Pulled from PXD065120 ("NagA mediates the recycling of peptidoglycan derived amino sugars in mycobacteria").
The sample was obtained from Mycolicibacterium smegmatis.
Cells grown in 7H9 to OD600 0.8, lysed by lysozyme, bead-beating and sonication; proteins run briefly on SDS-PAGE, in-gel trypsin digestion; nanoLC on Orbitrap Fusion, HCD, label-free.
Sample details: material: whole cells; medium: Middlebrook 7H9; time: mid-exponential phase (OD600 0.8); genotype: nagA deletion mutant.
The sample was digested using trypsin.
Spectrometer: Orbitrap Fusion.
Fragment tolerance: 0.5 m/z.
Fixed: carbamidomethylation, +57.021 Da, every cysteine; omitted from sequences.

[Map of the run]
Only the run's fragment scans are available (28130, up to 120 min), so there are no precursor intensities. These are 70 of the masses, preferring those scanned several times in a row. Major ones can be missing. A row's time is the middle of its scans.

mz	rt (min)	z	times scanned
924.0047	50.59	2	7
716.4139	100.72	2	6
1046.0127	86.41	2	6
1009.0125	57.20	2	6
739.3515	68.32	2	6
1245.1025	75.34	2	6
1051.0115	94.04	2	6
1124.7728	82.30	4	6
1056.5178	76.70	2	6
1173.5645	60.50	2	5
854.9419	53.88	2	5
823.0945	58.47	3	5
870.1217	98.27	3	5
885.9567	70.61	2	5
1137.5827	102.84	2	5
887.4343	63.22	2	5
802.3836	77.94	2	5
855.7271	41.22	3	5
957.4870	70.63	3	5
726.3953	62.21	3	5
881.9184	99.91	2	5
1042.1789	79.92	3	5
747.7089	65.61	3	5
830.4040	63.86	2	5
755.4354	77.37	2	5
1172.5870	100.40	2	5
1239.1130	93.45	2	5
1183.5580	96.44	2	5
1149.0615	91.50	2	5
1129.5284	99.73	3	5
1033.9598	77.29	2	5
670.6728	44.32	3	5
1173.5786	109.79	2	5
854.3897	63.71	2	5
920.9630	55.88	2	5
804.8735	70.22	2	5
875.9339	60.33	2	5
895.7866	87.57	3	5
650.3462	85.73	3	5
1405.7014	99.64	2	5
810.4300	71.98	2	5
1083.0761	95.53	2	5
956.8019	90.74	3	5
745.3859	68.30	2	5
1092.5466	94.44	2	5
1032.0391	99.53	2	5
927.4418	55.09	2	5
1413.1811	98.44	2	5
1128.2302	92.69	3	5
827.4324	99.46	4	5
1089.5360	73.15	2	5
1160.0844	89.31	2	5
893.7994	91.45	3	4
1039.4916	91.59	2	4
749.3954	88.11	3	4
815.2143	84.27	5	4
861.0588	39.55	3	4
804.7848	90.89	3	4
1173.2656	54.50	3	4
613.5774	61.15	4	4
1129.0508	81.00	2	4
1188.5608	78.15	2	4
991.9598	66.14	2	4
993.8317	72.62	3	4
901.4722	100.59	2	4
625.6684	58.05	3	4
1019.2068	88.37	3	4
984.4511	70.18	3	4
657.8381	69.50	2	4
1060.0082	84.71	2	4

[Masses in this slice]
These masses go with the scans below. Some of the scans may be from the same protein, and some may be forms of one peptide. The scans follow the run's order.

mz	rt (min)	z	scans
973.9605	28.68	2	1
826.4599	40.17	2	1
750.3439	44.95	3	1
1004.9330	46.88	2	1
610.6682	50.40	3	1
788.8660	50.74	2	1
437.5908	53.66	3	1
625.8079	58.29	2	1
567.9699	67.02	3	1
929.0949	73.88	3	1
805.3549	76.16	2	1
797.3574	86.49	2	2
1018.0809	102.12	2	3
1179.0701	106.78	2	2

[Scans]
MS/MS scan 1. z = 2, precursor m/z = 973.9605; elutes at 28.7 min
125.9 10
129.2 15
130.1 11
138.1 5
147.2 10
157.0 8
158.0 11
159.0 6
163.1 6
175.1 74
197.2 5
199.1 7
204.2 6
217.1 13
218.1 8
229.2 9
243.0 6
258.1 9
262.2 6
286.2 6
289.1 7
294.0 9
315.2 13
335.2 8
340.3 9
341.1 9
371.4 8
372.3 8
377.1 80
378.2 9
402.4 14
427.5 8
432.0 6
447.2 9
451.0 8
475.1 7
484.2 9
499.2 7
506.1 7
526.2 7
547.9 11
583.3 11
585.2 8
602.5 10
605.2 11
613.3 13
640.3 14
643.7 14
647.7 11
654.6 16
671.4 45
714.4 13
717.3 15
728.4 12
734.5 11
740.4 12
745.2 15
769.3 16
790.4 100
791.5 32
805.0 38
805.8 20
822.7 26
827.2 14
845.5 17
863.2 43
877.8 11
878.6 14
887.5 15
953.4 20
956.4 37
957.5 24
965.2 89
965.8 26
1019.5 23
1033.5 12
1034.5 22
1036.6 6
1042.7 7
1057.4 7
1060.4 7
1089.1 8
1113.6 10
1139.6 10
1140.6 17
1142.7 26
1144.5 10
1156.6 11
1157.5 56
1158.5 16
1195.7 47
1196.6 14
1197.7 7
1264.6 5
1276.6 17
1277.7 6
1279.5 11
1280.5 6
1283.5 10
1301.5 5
Peak annotations: y1 = 175.1, y3 = 377.1, y8 = 790.4, y11 = 1019.5, y13 = 1276.6, b2 = 286.2, b4 = 499.2, b6 = 671.4, b10 = 1042.7, b11 = 1157.5, y1-H2O = 157.0, y2-NH3 = 289.1, b11-H2O = 1139.6, a2 = 258.1, a3 = 315.2, p-H2O²⁺ = 965.2, y3 iso1 = 378.2, y8 iso1 = 791.5, b11 iso1 = 1158.5, y13 iso1 = 1277.7
ID: WVGRGDKEGGDGAAVDAMR
Match confidence: 99%
Protein: Fructose-1,6-bisphosphatase (glpX, I7FJN7)

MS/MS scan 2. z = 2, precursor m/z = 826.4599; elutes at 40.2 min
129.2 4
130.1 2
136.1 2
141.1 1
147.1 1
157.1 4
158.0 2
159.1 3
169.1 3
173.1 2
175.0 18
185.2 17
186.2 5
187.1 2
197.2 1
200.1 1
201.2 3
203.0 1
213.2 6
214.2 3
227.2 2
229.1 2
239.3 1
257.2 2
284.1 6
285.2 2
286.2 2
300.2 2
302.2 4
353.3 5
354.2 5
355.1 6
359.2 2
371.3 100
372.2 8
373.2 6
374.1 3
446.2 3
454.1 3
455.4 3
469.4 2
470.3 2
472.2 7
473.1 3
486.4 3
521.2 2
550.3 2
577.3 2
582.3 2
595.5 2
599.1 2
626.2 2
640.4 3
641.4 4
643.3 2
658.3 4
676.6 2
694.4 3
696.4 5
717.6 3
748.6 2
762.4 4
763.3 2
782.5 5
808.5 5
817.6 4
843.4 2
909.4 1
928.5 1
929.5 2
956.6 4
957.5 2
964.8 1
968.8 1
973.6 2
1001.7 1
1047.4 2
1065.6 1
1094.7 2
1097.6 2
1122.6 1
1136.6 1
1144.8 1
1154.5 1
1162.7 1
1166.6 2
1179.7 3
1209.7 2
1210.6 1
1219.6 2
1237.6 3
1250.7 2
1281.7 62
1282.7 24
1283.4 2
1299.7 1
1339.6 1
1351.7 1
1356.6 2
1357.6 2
Peak annotations: y1 = 175.0, y3 = 371.3, y4 = 486.4, y6 = 696.4, b2 = 185.2, b3 = 284.1, b10 = 956.6, b13 = 1281.7, y2-NH3 = 257.2, y3-H2O = 353.3, y3-NH3 = 354.2, y4-NH3 = 469.4, y7-NH3 = 808.5, y11-NH3 = 1179.7, p-H2O²⁺ = 817.6, y3 iso1 = 372.2, b10 iso1 = 957.5, b13 iso1 = 1282.7
ID: ALVTAGGTREPLDPVR
Match confidence: 90%
Protein: Coenzyme A biosynthesis bifunctional protein CoaBC (coaBC, A0QWT2)

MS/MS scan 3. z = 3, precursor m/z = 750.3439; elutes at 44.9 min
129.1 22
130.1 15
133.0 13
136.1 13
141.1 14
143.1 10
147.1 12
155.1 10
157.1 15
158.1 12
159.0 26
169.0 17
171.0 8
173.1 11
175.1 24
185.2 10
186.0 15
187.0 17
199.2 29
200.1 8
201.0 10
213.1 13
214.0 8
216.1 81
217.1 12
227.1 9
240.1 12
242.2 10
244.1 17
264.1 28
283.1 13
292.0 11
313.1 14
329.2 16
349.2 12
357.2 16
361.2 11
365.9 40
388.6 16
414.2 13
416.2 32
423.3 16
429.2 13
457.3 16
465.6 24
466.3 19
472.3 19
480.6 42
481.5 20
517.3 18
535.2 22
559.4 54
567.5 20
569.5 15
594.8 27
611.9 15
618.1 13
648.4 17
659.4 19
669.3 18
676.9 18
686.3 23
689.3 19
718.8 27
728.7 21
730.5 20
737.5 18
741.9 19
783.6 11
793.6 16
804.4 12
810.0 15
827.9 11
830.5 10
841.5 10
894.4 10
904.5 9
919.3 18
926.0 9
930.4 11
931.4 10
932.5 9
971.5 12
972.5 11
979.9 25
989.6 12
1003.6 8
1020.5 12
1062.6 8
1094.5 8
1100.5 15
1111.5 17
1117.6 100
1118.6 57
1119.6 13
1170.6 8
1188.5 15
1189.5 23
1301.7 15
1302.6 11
Peak annotations: y1 = 147.1, y3²⁺ = 216.1, y5 = 689.3, y6 = 804.4, y7 = 919.3, y8 = 1020.5, y9 = 1117.6, y9²⁺ = 559.4, y10 = 1188.5, y10²⁺ = 594.8, y11 = 1301.7, y13²⁺ = 737.5, b2 = 292.0, b3 = 349.2, b5 = 535.2, b6 = 648.4, y8-NH3 = 1003.6, b9-H2O = 930.4, a1 = 133.0, a2 = 264.1, y9 iso1 = 1118.6, y11 iso1 = 1302.6
ID: CMGGEIQATLAPTDDEERQK
Match confidence: 99%
Protein: Fructose-1,6-bisphosphatase (glpX, I7FJN7)

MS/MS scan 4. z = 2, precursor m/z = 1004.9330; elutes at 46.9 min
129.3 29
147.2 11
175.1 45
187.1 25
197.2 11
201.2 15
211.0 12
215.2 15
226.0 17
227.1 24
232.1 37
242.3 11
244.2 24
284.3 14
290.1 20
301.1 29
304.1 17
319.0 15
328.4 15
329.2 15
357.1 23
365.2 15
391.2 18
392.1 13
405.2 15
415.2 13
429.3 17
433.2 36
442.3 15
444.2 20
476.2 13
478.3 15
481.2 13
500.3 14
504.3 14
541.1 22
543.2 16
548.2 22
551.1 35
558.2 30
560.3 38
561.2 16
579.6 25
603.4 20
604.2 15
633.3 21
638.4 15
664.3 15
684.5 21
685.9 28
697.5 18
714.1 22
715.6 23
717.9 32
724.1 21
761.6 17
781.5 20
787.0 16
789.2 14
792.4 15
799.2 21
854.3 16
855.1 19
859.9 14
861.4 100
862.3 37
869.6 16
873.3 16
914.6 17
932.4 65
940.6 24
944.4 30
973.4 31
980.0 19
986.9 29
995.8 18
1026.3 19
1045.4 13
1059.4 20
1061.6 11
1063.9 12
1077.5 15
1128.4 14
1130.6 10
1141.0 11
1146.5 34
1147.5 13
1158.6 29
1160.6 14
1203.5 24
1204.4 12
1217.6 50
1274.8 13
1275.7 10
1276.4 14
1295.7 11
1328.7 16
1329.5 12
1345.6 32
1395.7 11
Peak annotations: y1 = 175.1, y2 = 304.1, y3 = 433.2, y4 = 548.2, y7 = 861.4, y8 = 932.4, y9 = 1045.4, y10 = 1146.5, y11 = 1217.6, y12 = 1345.6, b3 = 365.2, b5 = 551.1, b6 = 664.3, b7 = 792.4, b10 = 1077.5, y3-H2O = 415.2, b2-H2O = 290.1, b10-H2O = 1059.4, b11-H2O = 1130.6, b13-H2O or y12-NH3 = 1328.7, y7 iso1 = 862.3, y10 iso1 = 1147.5
ID: CM[+15.9949]GGEIQATLAPTDDEER
Match confidence: 99%
Protein: Fructose-1,6-bisphosphatase (glpX, I7FJN7)

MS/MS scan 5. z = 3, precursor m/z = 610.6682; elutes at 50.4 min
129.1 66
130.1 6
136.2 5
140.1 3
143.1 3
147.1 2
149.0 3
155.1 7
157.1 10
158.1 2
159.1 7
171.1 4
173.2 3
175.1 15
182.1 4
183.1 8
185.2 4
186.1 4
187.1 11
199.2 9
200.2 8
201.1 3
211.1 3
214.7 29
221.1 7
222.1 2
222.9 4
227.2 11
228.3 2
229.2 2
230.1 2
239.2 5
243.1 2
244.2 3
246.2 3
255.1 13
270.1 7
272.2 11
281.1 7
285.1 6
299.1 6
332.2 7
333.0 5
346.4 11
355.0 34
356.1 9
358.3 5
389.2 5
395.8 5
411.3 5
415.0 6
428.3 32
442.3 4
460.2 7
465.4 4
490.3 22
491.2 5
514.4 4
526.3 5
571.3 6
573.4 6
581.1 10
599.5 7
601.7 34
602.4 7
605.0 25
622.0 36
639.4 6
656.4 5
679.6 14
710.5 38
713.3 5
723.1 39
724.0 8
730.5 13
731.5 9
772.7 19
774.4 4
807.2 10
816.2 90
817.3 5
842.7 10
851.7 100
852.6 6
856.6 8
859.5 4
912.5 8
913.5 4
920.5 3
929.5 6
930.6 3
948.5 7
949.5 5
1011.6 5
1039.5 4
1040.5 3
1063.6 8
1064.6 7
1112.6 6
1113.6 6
Peak annotations: y1 = 175.1, y2 = 272.2, y3 = 428.3, y3²⁺ = 214.7, y5 = 656.4, y7 = 929.5, y10²⁺ = 622.0, y11²⁺ = 679.6, y12²⁺ = 723.1, y13²⁺ = 772.7, y14²⁺ = 816.2, y15²⁺ = 851.7, y1-H2O = 157.1, y2-NH3 = 255.1, y15-H2O²⁺ or y15-NH3²⁺ = 842.7, p-H2O³⁺ = 605.0, y7 iso1 = 930.6
ID: KASVSDITVCILDRPR
Match confidence: 99%
Protein: Fructose-1,6-bisphosphatase (glpX, I7FJN7)

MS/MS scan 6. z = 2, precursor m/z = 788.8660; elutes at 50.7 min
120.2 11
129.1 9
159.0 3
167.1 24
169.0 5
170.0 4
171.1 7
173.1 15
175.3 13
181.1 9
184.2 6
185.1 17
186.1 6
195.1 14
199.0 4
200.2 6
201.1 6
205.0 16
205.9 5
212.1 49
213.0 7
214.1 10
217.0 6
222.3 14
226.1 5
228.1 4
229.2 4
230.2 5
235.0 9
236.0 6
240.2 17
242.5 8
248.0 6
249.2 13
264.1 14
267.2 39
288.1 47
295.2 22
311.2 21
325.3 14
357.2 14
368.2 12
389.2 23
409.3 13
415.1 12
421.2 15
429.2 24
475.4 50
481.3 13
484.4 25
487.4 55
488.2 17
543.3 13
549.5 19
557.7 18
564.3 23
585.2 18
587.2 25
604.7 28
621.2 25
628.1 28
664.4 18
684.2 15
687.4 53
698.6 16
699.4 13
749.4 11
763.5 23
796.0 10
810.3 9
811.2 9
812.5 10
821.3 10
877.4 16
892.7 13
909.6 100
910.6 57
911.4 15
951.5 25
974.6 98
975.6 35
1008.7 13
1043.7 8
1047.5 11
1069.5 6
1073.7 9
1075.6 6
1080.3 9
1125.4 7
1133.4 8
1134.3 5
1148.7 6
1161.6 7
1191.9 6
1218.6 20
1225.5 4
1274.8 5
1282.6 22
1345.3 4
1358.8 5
Peak annotations: y1 = 175.3, y3 = 421.2, y5 = 621.2, y6 = 749.4, y8 = 951.5, y11 = 1225.5, y12 = 1282.6, b2 = 295.2, b4 = 409.3, b8-H2O = 810.3, a2 = 267.2
ID: FFGGGCTTQSIVM[+15.9949]R
Match confidence: 90%
Protein: Fructose-1,6-bisphosphatase (glpX, I7FJN7)

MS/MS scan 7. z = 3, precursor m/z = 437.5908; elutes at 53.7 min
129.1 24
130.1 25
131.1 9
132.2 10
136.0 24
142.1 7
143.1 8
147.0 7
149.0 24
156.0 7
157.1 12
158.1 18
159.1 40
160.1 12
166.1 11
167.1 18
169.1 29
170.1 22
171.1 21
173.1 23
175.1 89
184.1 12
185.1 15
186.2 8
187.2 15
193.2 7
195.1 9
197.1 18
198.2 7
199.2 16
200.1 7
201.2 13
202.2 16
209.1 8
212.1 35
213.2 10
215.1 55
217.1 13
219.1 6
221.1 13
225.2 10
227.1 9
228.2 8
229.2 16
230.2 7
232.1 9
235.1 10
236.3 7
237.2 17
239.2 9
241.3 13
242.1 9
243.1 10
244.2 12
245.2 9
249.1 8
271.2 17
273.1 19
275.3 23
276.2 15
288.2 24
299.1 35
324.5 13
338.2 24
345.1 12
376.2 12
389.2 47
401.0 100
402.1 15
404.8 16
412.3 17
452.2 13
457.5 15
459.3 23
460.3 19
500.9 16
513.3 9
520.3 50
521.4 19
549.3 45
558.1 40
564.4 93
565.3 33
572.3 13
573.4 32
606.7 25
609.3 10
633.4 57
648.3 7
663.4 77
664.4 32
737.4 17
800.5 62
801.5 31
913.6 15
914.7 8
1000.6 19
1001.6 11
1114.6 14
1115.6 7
Peak annotations: y1 = 175.1, y2 = 288.2, y3²⁺ = 201.2, y4 = 564.4, y5 = 663.4, y6 = 800.5, y6²⁺ = 401.0, y7 = 913.6, y7²⁺ = 457.5, y8 = 1000.6, y8²⁺ = 500.9, y9 = 1114.6, y9²⁺ = 558.1, y10²⁺ = 606.7, b2 = 197.1, b6 = 648.3, y1-NH3 = 158.1, y2-NH3 = 271.2, imm(Y) = 136.0, y4 iso1 = 565.3, y5 iso1 = 664.4, y6 iso1 = 801.5, y7 iso1 = 914.7, y8 iso1 = 1001.6, y9 iso1 = 1115.6
ID: VPNSLHVYLLR
Match confidence: 99%
Protein: Acyl-CoA thioesterase (MSMEI_3723, I7G3N4)

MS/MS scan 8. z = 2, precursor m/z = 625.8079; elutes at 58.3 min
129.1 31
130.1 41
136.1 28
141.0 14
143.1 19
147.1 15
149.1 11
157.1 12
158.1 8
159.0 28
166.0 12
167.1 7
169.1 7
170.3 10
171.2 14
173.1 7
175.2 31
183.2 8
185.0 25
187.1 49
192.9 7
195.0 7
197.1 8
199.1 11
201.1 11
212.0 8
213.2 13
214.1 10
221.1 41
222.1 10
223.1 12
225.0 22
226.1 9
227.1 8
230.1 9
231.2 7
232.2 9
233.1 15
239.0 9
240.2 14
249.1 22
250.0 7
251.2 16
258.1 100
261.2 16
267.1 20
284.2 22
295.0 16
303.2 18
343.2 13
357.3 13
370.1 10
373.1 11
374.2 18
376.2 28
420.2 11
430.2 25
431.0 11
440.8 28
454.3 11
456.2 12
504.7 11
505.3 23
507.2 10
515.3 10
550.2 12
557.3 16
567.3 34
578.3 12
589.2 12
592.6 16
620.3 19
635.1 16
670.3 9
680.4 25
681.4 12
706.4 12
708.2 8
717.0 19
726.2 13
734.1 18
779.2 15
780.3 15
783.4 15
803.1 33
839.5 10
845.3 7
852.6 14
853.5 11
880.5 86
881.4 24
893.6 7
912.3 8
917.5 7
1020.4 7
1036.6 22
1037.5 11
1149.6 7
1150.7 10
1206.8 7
Peak annotations: y1 = 147.1, y3 = 303.2, y4 = 374.2, y5 = 505.3, y6 = 620.3, y7 = 783.4, y8 = 880.5, y8²⁺ = 440.8, b2 = 187.1, b3 = 258.1, y1-H2O = 129.1, y4-NH3 = 357.3, b2-H2O = 169.1, b3-H2O = 240.2, a2 = 159.0, a3 = 230.1, a4 = 343.2, imm(Y) = 136.1, y8 iso1 = 881.4
ID: ADALPYDMAGVK
Match confidence: 99%
Protein: Coenzyme A biosynthesis bifunctional protein CoaBC (coaBC, A0QWT2)

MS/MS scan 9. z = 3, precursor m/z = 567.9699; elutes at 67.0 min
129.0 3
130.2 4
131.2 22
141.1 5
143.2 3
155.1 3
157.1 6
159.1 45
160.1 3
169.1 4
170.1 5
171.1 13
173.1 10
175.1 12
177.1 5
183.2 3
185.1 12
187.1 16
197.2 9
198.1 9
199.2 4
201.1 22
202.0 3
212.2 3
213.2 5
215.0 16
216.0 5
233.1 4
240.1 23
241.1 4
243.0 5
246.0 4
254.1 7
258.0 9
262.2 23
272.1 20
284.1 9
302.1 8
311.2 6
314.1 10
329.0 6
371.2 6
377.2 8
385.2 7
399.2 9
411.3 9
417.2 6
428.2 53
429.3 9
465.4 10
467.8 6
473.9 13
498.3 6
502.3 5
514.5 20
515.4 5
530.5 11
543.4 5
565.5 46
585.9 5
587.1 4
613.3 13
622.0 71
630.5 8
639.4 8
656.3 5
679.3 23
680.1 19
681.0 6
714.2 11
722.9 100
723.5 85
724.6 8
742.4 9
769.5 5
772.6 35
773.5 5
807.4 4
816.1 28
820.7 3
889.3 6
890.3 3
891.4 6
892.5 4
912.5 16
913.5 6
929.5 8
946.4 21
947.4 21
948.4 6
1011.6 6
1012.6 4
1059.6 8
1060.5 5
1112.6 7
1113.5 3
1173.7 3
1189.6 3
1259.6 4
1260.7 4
Against scan 5, the neutral mass is about 128.09 Da lighter. The peaks in common include that scan's y2, y3, y7, y10²⁺, y11²⁺, y12²⁺, y13²⁺ and y14²⁺.
Peak annotations: y1 = 175.1, y2 = 272.1, y3 = 428.2, y4 = 543.4, y6 = 769.5, y7 = 929.5, y7²⁺ = 465.4, y9²⁺ = 565.5, y10²⁺ = 622.0, y11²⁺ = 679.3, y12²⁺ = 722.9, y13²⁺ = 772.6, y14²⁺ = 816.1, b2 = 159.1, b3 = 258.0, b4²⁺ = 173.1, y1-H2O = 157.1, y2-H2O = 254.1, y3-NH3 = 411.3, y5-NH3 = 639.4, b2-H2O = 141.1, b3-H2O = 240.1, a2 = 131.2, y3 iso1 = 429.3
ID: ASVSDITVCILDRPR
Match confidence: 99%
Protein: Fructose-1,6-bisphosphatase (glpX, I7FJN7)

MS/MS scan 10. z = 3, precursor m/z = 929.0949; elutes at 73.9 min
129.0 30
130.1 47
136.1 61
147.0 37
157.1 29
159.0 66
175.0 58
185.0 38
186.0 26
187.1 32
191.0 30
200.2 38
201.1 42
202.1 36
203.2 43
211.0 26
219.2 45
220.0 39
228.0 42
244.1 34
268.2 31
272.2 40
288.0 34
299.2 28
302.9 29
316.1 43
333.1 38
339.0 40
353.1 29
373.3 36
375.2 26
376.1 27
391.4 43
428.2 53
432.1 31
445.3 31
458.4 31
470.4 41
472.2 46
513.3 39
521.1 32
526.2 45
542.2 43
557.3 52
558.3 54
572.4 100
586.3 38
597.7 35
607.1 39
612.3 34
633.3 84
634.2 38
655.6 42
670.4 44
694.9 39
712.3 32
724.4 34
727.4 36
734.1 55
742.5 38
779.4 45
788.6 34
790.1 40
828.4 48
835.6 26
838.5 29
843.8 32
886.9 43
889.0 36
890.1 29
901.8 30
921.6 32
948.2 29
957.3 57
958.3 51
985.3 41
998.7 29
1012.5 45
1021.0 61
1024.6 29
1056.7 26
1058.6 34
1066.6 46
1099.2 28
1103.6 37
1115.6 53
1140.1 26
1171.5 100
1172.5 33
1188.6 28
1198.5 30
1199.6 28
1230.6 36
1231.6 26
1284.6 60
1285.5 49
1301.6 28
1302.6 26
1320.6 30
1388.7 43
Peak annotations: y1 = 147.0, y4 = 428.2, y5 = 557.3, y6 = 670.4, y8 = 828.4, y10 = 1058.6, y11 = 1115.6, y12 = 1230.6, y13 = 1301.6, y14 = 1388.7, y14²⁺ = 694.9, b2 = 219.2, b10 = 1171.5, b10²⁺ = 586.3, b11 = 1284.6, imm(W) = 159.0, b10 iso1 = 1172.5, y12 iso1 = 1231.6, b11 iso1 = 1285.5, y13 iso1 = 1302.6
ID: AFEVDHNDGWLLSADGTESALEHGSK
Match confidence: 99%
Protein: Coenzyme A biosynthesis bifunctional protein CoaBC (coaBC, A0QWT2)

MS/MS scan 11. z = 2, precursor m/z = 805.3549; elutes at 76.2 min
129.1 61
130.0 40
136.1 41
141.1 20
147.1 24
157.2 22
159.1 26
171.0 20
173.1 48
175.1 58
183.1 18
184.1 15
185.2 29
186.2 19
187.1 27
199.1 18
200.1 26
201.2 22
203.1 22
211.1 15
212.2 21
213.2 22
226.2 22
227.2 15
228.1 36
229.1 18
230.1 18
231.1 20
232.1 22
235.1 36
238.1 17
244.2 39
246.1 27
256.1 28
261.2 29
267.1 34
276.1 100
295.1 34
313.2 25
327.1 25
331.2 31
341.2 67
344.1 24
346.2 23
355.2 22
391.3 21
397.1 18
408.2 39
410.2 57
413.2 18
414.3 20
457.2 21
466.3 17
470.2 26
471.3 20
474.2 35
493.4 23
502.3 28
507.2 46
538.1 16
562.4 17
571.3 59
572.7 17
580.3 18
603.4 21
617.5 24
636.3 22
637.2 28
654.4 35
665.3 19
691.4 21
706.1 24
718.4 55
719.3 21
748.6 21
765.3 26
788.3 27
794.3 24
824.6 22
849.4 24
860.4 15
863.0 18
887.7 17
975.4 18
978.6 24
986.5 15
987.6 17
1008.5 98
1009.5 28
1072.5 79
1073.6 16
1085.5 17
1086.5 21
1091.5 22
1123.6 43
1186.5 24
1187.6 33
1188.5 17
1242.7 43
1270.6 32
Peak annotations: y1 = 147.1, y2 = 261.2, y3 = 408.2, y4 = 571.3, y5 = 718.4, y8 = 975.4, y9 = 1072.5, y10 = 1187.6, b2 = 129.1, b3 = 276.1, b5 = 538.1, y2-NH3 = 244.2, imm(Y) = 136.1, y5 iso1 = 719.3, y9 iso1 = 1073.6, y10 iso1 = 1188.5
ID: GAM[+15.9949]FDPSAVFYM[+15.9949]NK
Match confidence: 99%
Protein: Fructose-1,6-bisphosphatase (glpX, I7FJN7)

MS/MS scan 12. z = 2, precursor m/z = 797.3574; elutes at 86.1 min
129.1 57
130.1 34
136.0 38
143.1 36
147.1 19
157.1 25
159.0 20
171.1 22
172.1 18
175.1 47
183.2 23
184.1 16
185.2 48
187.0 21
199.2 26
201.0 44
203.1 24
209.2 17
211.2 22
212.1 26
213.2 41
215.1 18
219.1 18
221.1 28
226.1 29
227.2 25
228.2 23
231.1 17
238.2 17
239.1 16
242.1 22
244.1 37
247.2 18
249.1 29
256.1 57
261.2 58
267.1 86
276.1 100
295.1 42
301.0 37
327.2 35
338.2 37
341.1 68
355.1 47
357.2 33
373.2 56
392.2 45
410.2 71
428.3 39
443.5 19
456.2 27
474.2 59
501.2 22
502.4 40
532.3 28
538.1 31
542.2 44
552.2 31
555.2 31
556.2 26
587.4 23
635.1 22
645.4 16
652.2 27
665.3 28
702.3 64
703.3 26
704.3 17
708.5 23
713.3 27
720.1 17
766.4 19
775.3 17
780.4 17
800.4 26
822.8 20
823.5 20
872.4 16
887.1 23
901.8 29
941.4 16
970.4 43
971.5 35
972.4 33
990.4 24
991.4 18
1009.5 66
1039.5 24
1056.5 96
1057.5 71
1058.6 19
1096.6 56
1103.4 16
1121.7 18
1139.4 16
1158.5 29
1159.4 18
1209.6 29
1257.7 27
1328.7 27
Against scan 11, the neutral mass is about 16.00 Da lighter. The peaks in common include that scan's b2, b3, b5, y1 and y2. Moved by the same mass: scan 11's y3 to 392.2, y4 to 555.2, y5 to 702.3, y9 to 1056.5.
Peak annotations: y1 = 147.1, y2 = 261.2, y3 = 392.2, y4 = 555.2, y5 = 702.3, y7 = 872.4, y9 = 1056.5, b2 = 129.1, b3 = 276.1, b5 = 538.1, b10 = 1039.5, y8-H2O = 941.4, b8-H2O = 775.3, imm(Y) = 136.0, y5 iso1 = 703.3, y9 iso1 = 1057.5
ID: GAM[+15.9949]FDPSAVFYMNK
Match confidence: 99%
Protein: Fructose-1,6-bisphosphatase (glpX, I7FJN7)

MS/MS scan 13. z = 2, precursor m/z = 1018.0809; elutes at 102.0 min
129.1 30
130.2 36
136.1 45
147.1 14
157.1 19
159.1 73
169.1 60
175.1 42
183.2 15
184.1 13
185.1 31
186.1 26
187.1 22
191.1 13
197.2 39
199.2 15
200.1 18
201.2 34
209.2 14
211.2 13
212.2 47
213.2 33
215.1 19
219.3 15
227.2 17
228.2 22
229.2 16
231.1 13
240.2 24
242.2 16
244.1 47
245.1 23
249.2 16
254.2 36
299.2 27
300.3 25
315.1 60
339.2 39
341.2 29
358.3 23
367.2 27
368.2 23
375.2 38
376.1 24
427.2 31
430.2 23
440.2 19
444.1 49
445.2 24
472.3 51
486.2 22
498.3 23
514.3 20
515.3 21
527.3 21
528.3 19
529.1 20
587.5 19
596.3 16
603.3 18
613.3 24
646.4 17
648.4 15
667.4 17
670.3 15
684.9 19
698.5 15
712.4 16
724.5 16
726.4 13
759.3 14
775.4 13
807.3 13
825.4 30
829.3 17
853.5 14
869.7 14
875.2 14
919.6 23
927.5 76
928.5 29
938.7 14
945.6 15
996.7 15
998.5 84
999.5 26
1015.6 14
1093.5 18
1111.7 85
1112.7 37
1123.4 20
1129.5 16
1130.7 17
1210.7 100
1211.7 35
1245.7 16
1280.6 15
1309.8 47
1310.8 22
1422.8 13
Peak annotations: y1 = 175.1, y4 = 472.3, y5 = 587.5, y9 = 927.5, y10 = 998.5, y11 = 1111.7, y12 = 1210.7, y13 = 1309.8, y14 = 1422.8, b3 = 299.2, b4 = 427.2, b5 = 498.3, b6 = 613.3, b7 = 726.4, b8 = 825.4, y1-H2O = 157.1, y2-H2O = 228.2, y3-H2O = 341.2, b6-NH3 = 596.3, y9 iso1 = 928.5, y10 iso1 = 999.5, y11 iso1 = 1112.7, y12 iso1 = 1211.7, y13 iso1 = 1310.8
ID: IGQQADLVVIAPATADLLAR
Match confidence: 99%
Protein: Coenzyme A biosynthesis bifunctional protein CoaBC (coaBC, A0QWT2)

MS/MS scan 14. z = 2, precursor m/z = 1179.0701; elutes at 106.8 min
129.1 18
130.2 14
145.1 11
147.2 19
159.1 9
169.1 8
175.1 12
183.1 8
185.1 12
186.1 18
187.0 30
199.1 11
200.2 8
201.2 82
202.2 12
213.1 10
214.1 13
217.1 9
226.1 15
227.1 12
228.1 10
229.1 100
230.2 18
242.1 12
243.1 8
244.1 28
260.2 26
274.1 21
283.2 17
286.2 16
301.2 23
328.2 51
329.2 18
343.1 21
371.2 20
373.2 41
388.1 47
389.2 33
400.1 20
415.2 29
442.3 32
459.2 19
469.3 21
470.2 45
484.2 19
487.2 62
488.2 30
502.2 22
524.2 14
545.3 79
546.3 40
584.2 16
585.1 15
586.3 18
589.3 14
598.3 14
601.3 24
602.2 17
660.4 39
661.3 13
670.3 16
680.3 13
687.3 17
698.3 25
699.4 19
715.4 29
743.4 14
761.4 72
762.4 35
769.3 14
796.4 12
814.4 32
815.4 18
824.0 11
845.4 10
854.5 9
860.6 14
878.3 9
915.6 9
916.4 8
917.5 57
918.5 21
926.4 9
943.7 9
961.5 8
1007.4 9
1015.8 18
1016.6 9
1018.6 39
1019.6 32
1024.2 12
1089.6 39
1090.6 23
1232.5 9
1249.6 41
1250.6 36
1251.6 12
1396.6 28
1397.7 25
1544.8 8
Peak annotations: y1 = 147.2, y2 = 260.2, y3 = 373.2, y5 = 545.3, y6 = 660.4, y7 = 761.4, y8 = 860.6, y9 = 917.5, y10 = 1018.6, y11 = 1089.6, y12 = 1249.6, y13 = 1396.6, y17²⁺ = 943.7, y19²⁺ = 1015.8, b2 = 229.1, b3 = 328.2, b4 = 415.2, b6 = 601.3, b7 = 715.4, b8 = 814.4, b9 = 961.5, y1-H2O = 129.1, y2-H2O = 242.1, y7-H2O = 743.4, y12-NH3 = 1232.5, b7-NH3 = 698.3, b8-H2O = 796.4, a2 = 201.2, a7 = 687.3, y6 iso1 = 661.3, y7 iso1 = 762.4, b8 iso1 = 815.4, y9 iso1 = 918.5, y10 iso1 = 1019.6, y12 iso1 = 1250.6, y13 iso1 = 1397.7
ID: DLVSGENVFFCATGVTDGDLLK
Match confidence: 99%
Protein: Fructose-1,6-bisphosphatase (glpX, I7FJN7)

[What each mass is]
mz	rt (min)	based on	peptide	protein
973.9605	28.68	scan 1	WVGRGDKEGGDGAAVDAMR	glpX
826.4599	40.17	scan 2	ALVTAGGTREPLDPVR	coaBC
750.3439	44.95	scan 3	CMGGEIQATLAPTDDEERQK	glpX
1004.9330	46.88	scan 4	CM[+15.9949]GGEIQATLAPTDDEER	glpX
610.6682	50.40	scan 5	KASVSDITVCILDRPR	glpX
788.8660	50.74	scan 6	FFGGGCTTQSIVM[+15.9949]R	glpX
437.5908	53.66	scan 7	VPNSLHVYLLR	Acyl-CoA thioesterase (I7G3N4)
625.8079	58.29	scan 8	ADALPYDMAGVK	coaBC
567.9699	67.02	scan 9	ASVSDITVCILDRPR	glpX
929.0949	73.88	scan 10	AFEVDHNDGWLLSADGTESALEHGSK	coaBC
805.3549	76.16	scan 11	GAM[+15.9949]FDPSAVFYM[+15.9949]NK	glpX
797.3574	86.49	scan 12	GAM[+15.9949]FDPSAVFYMNK	glpX
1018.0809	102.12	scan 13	IGQQADLVVIAPATADLLAR	coaBC
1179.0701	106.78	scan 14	DLVSGENVFFCATGVTDGDLLK	glpX

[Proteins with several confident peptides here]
- Scans 1, 3, 4, 5, 6, 9, 11, 12 and 14: 8 peptides of Fructose-1,6-bisphosphatase (glpX, I7FJN7). These scans cover residues 50-68, 137-150, 179-194, 251-270, 286-307 and 311-324 of its 361 residues.
- Scans 2, 8, 10 and 13: 4 peptides of Coenzyme A biosynthesis bifunctional protein CoaBC (coaBC, A0QWT2). These scans cover residues 75-94, 180-207 and 369-394 of its 414 residues.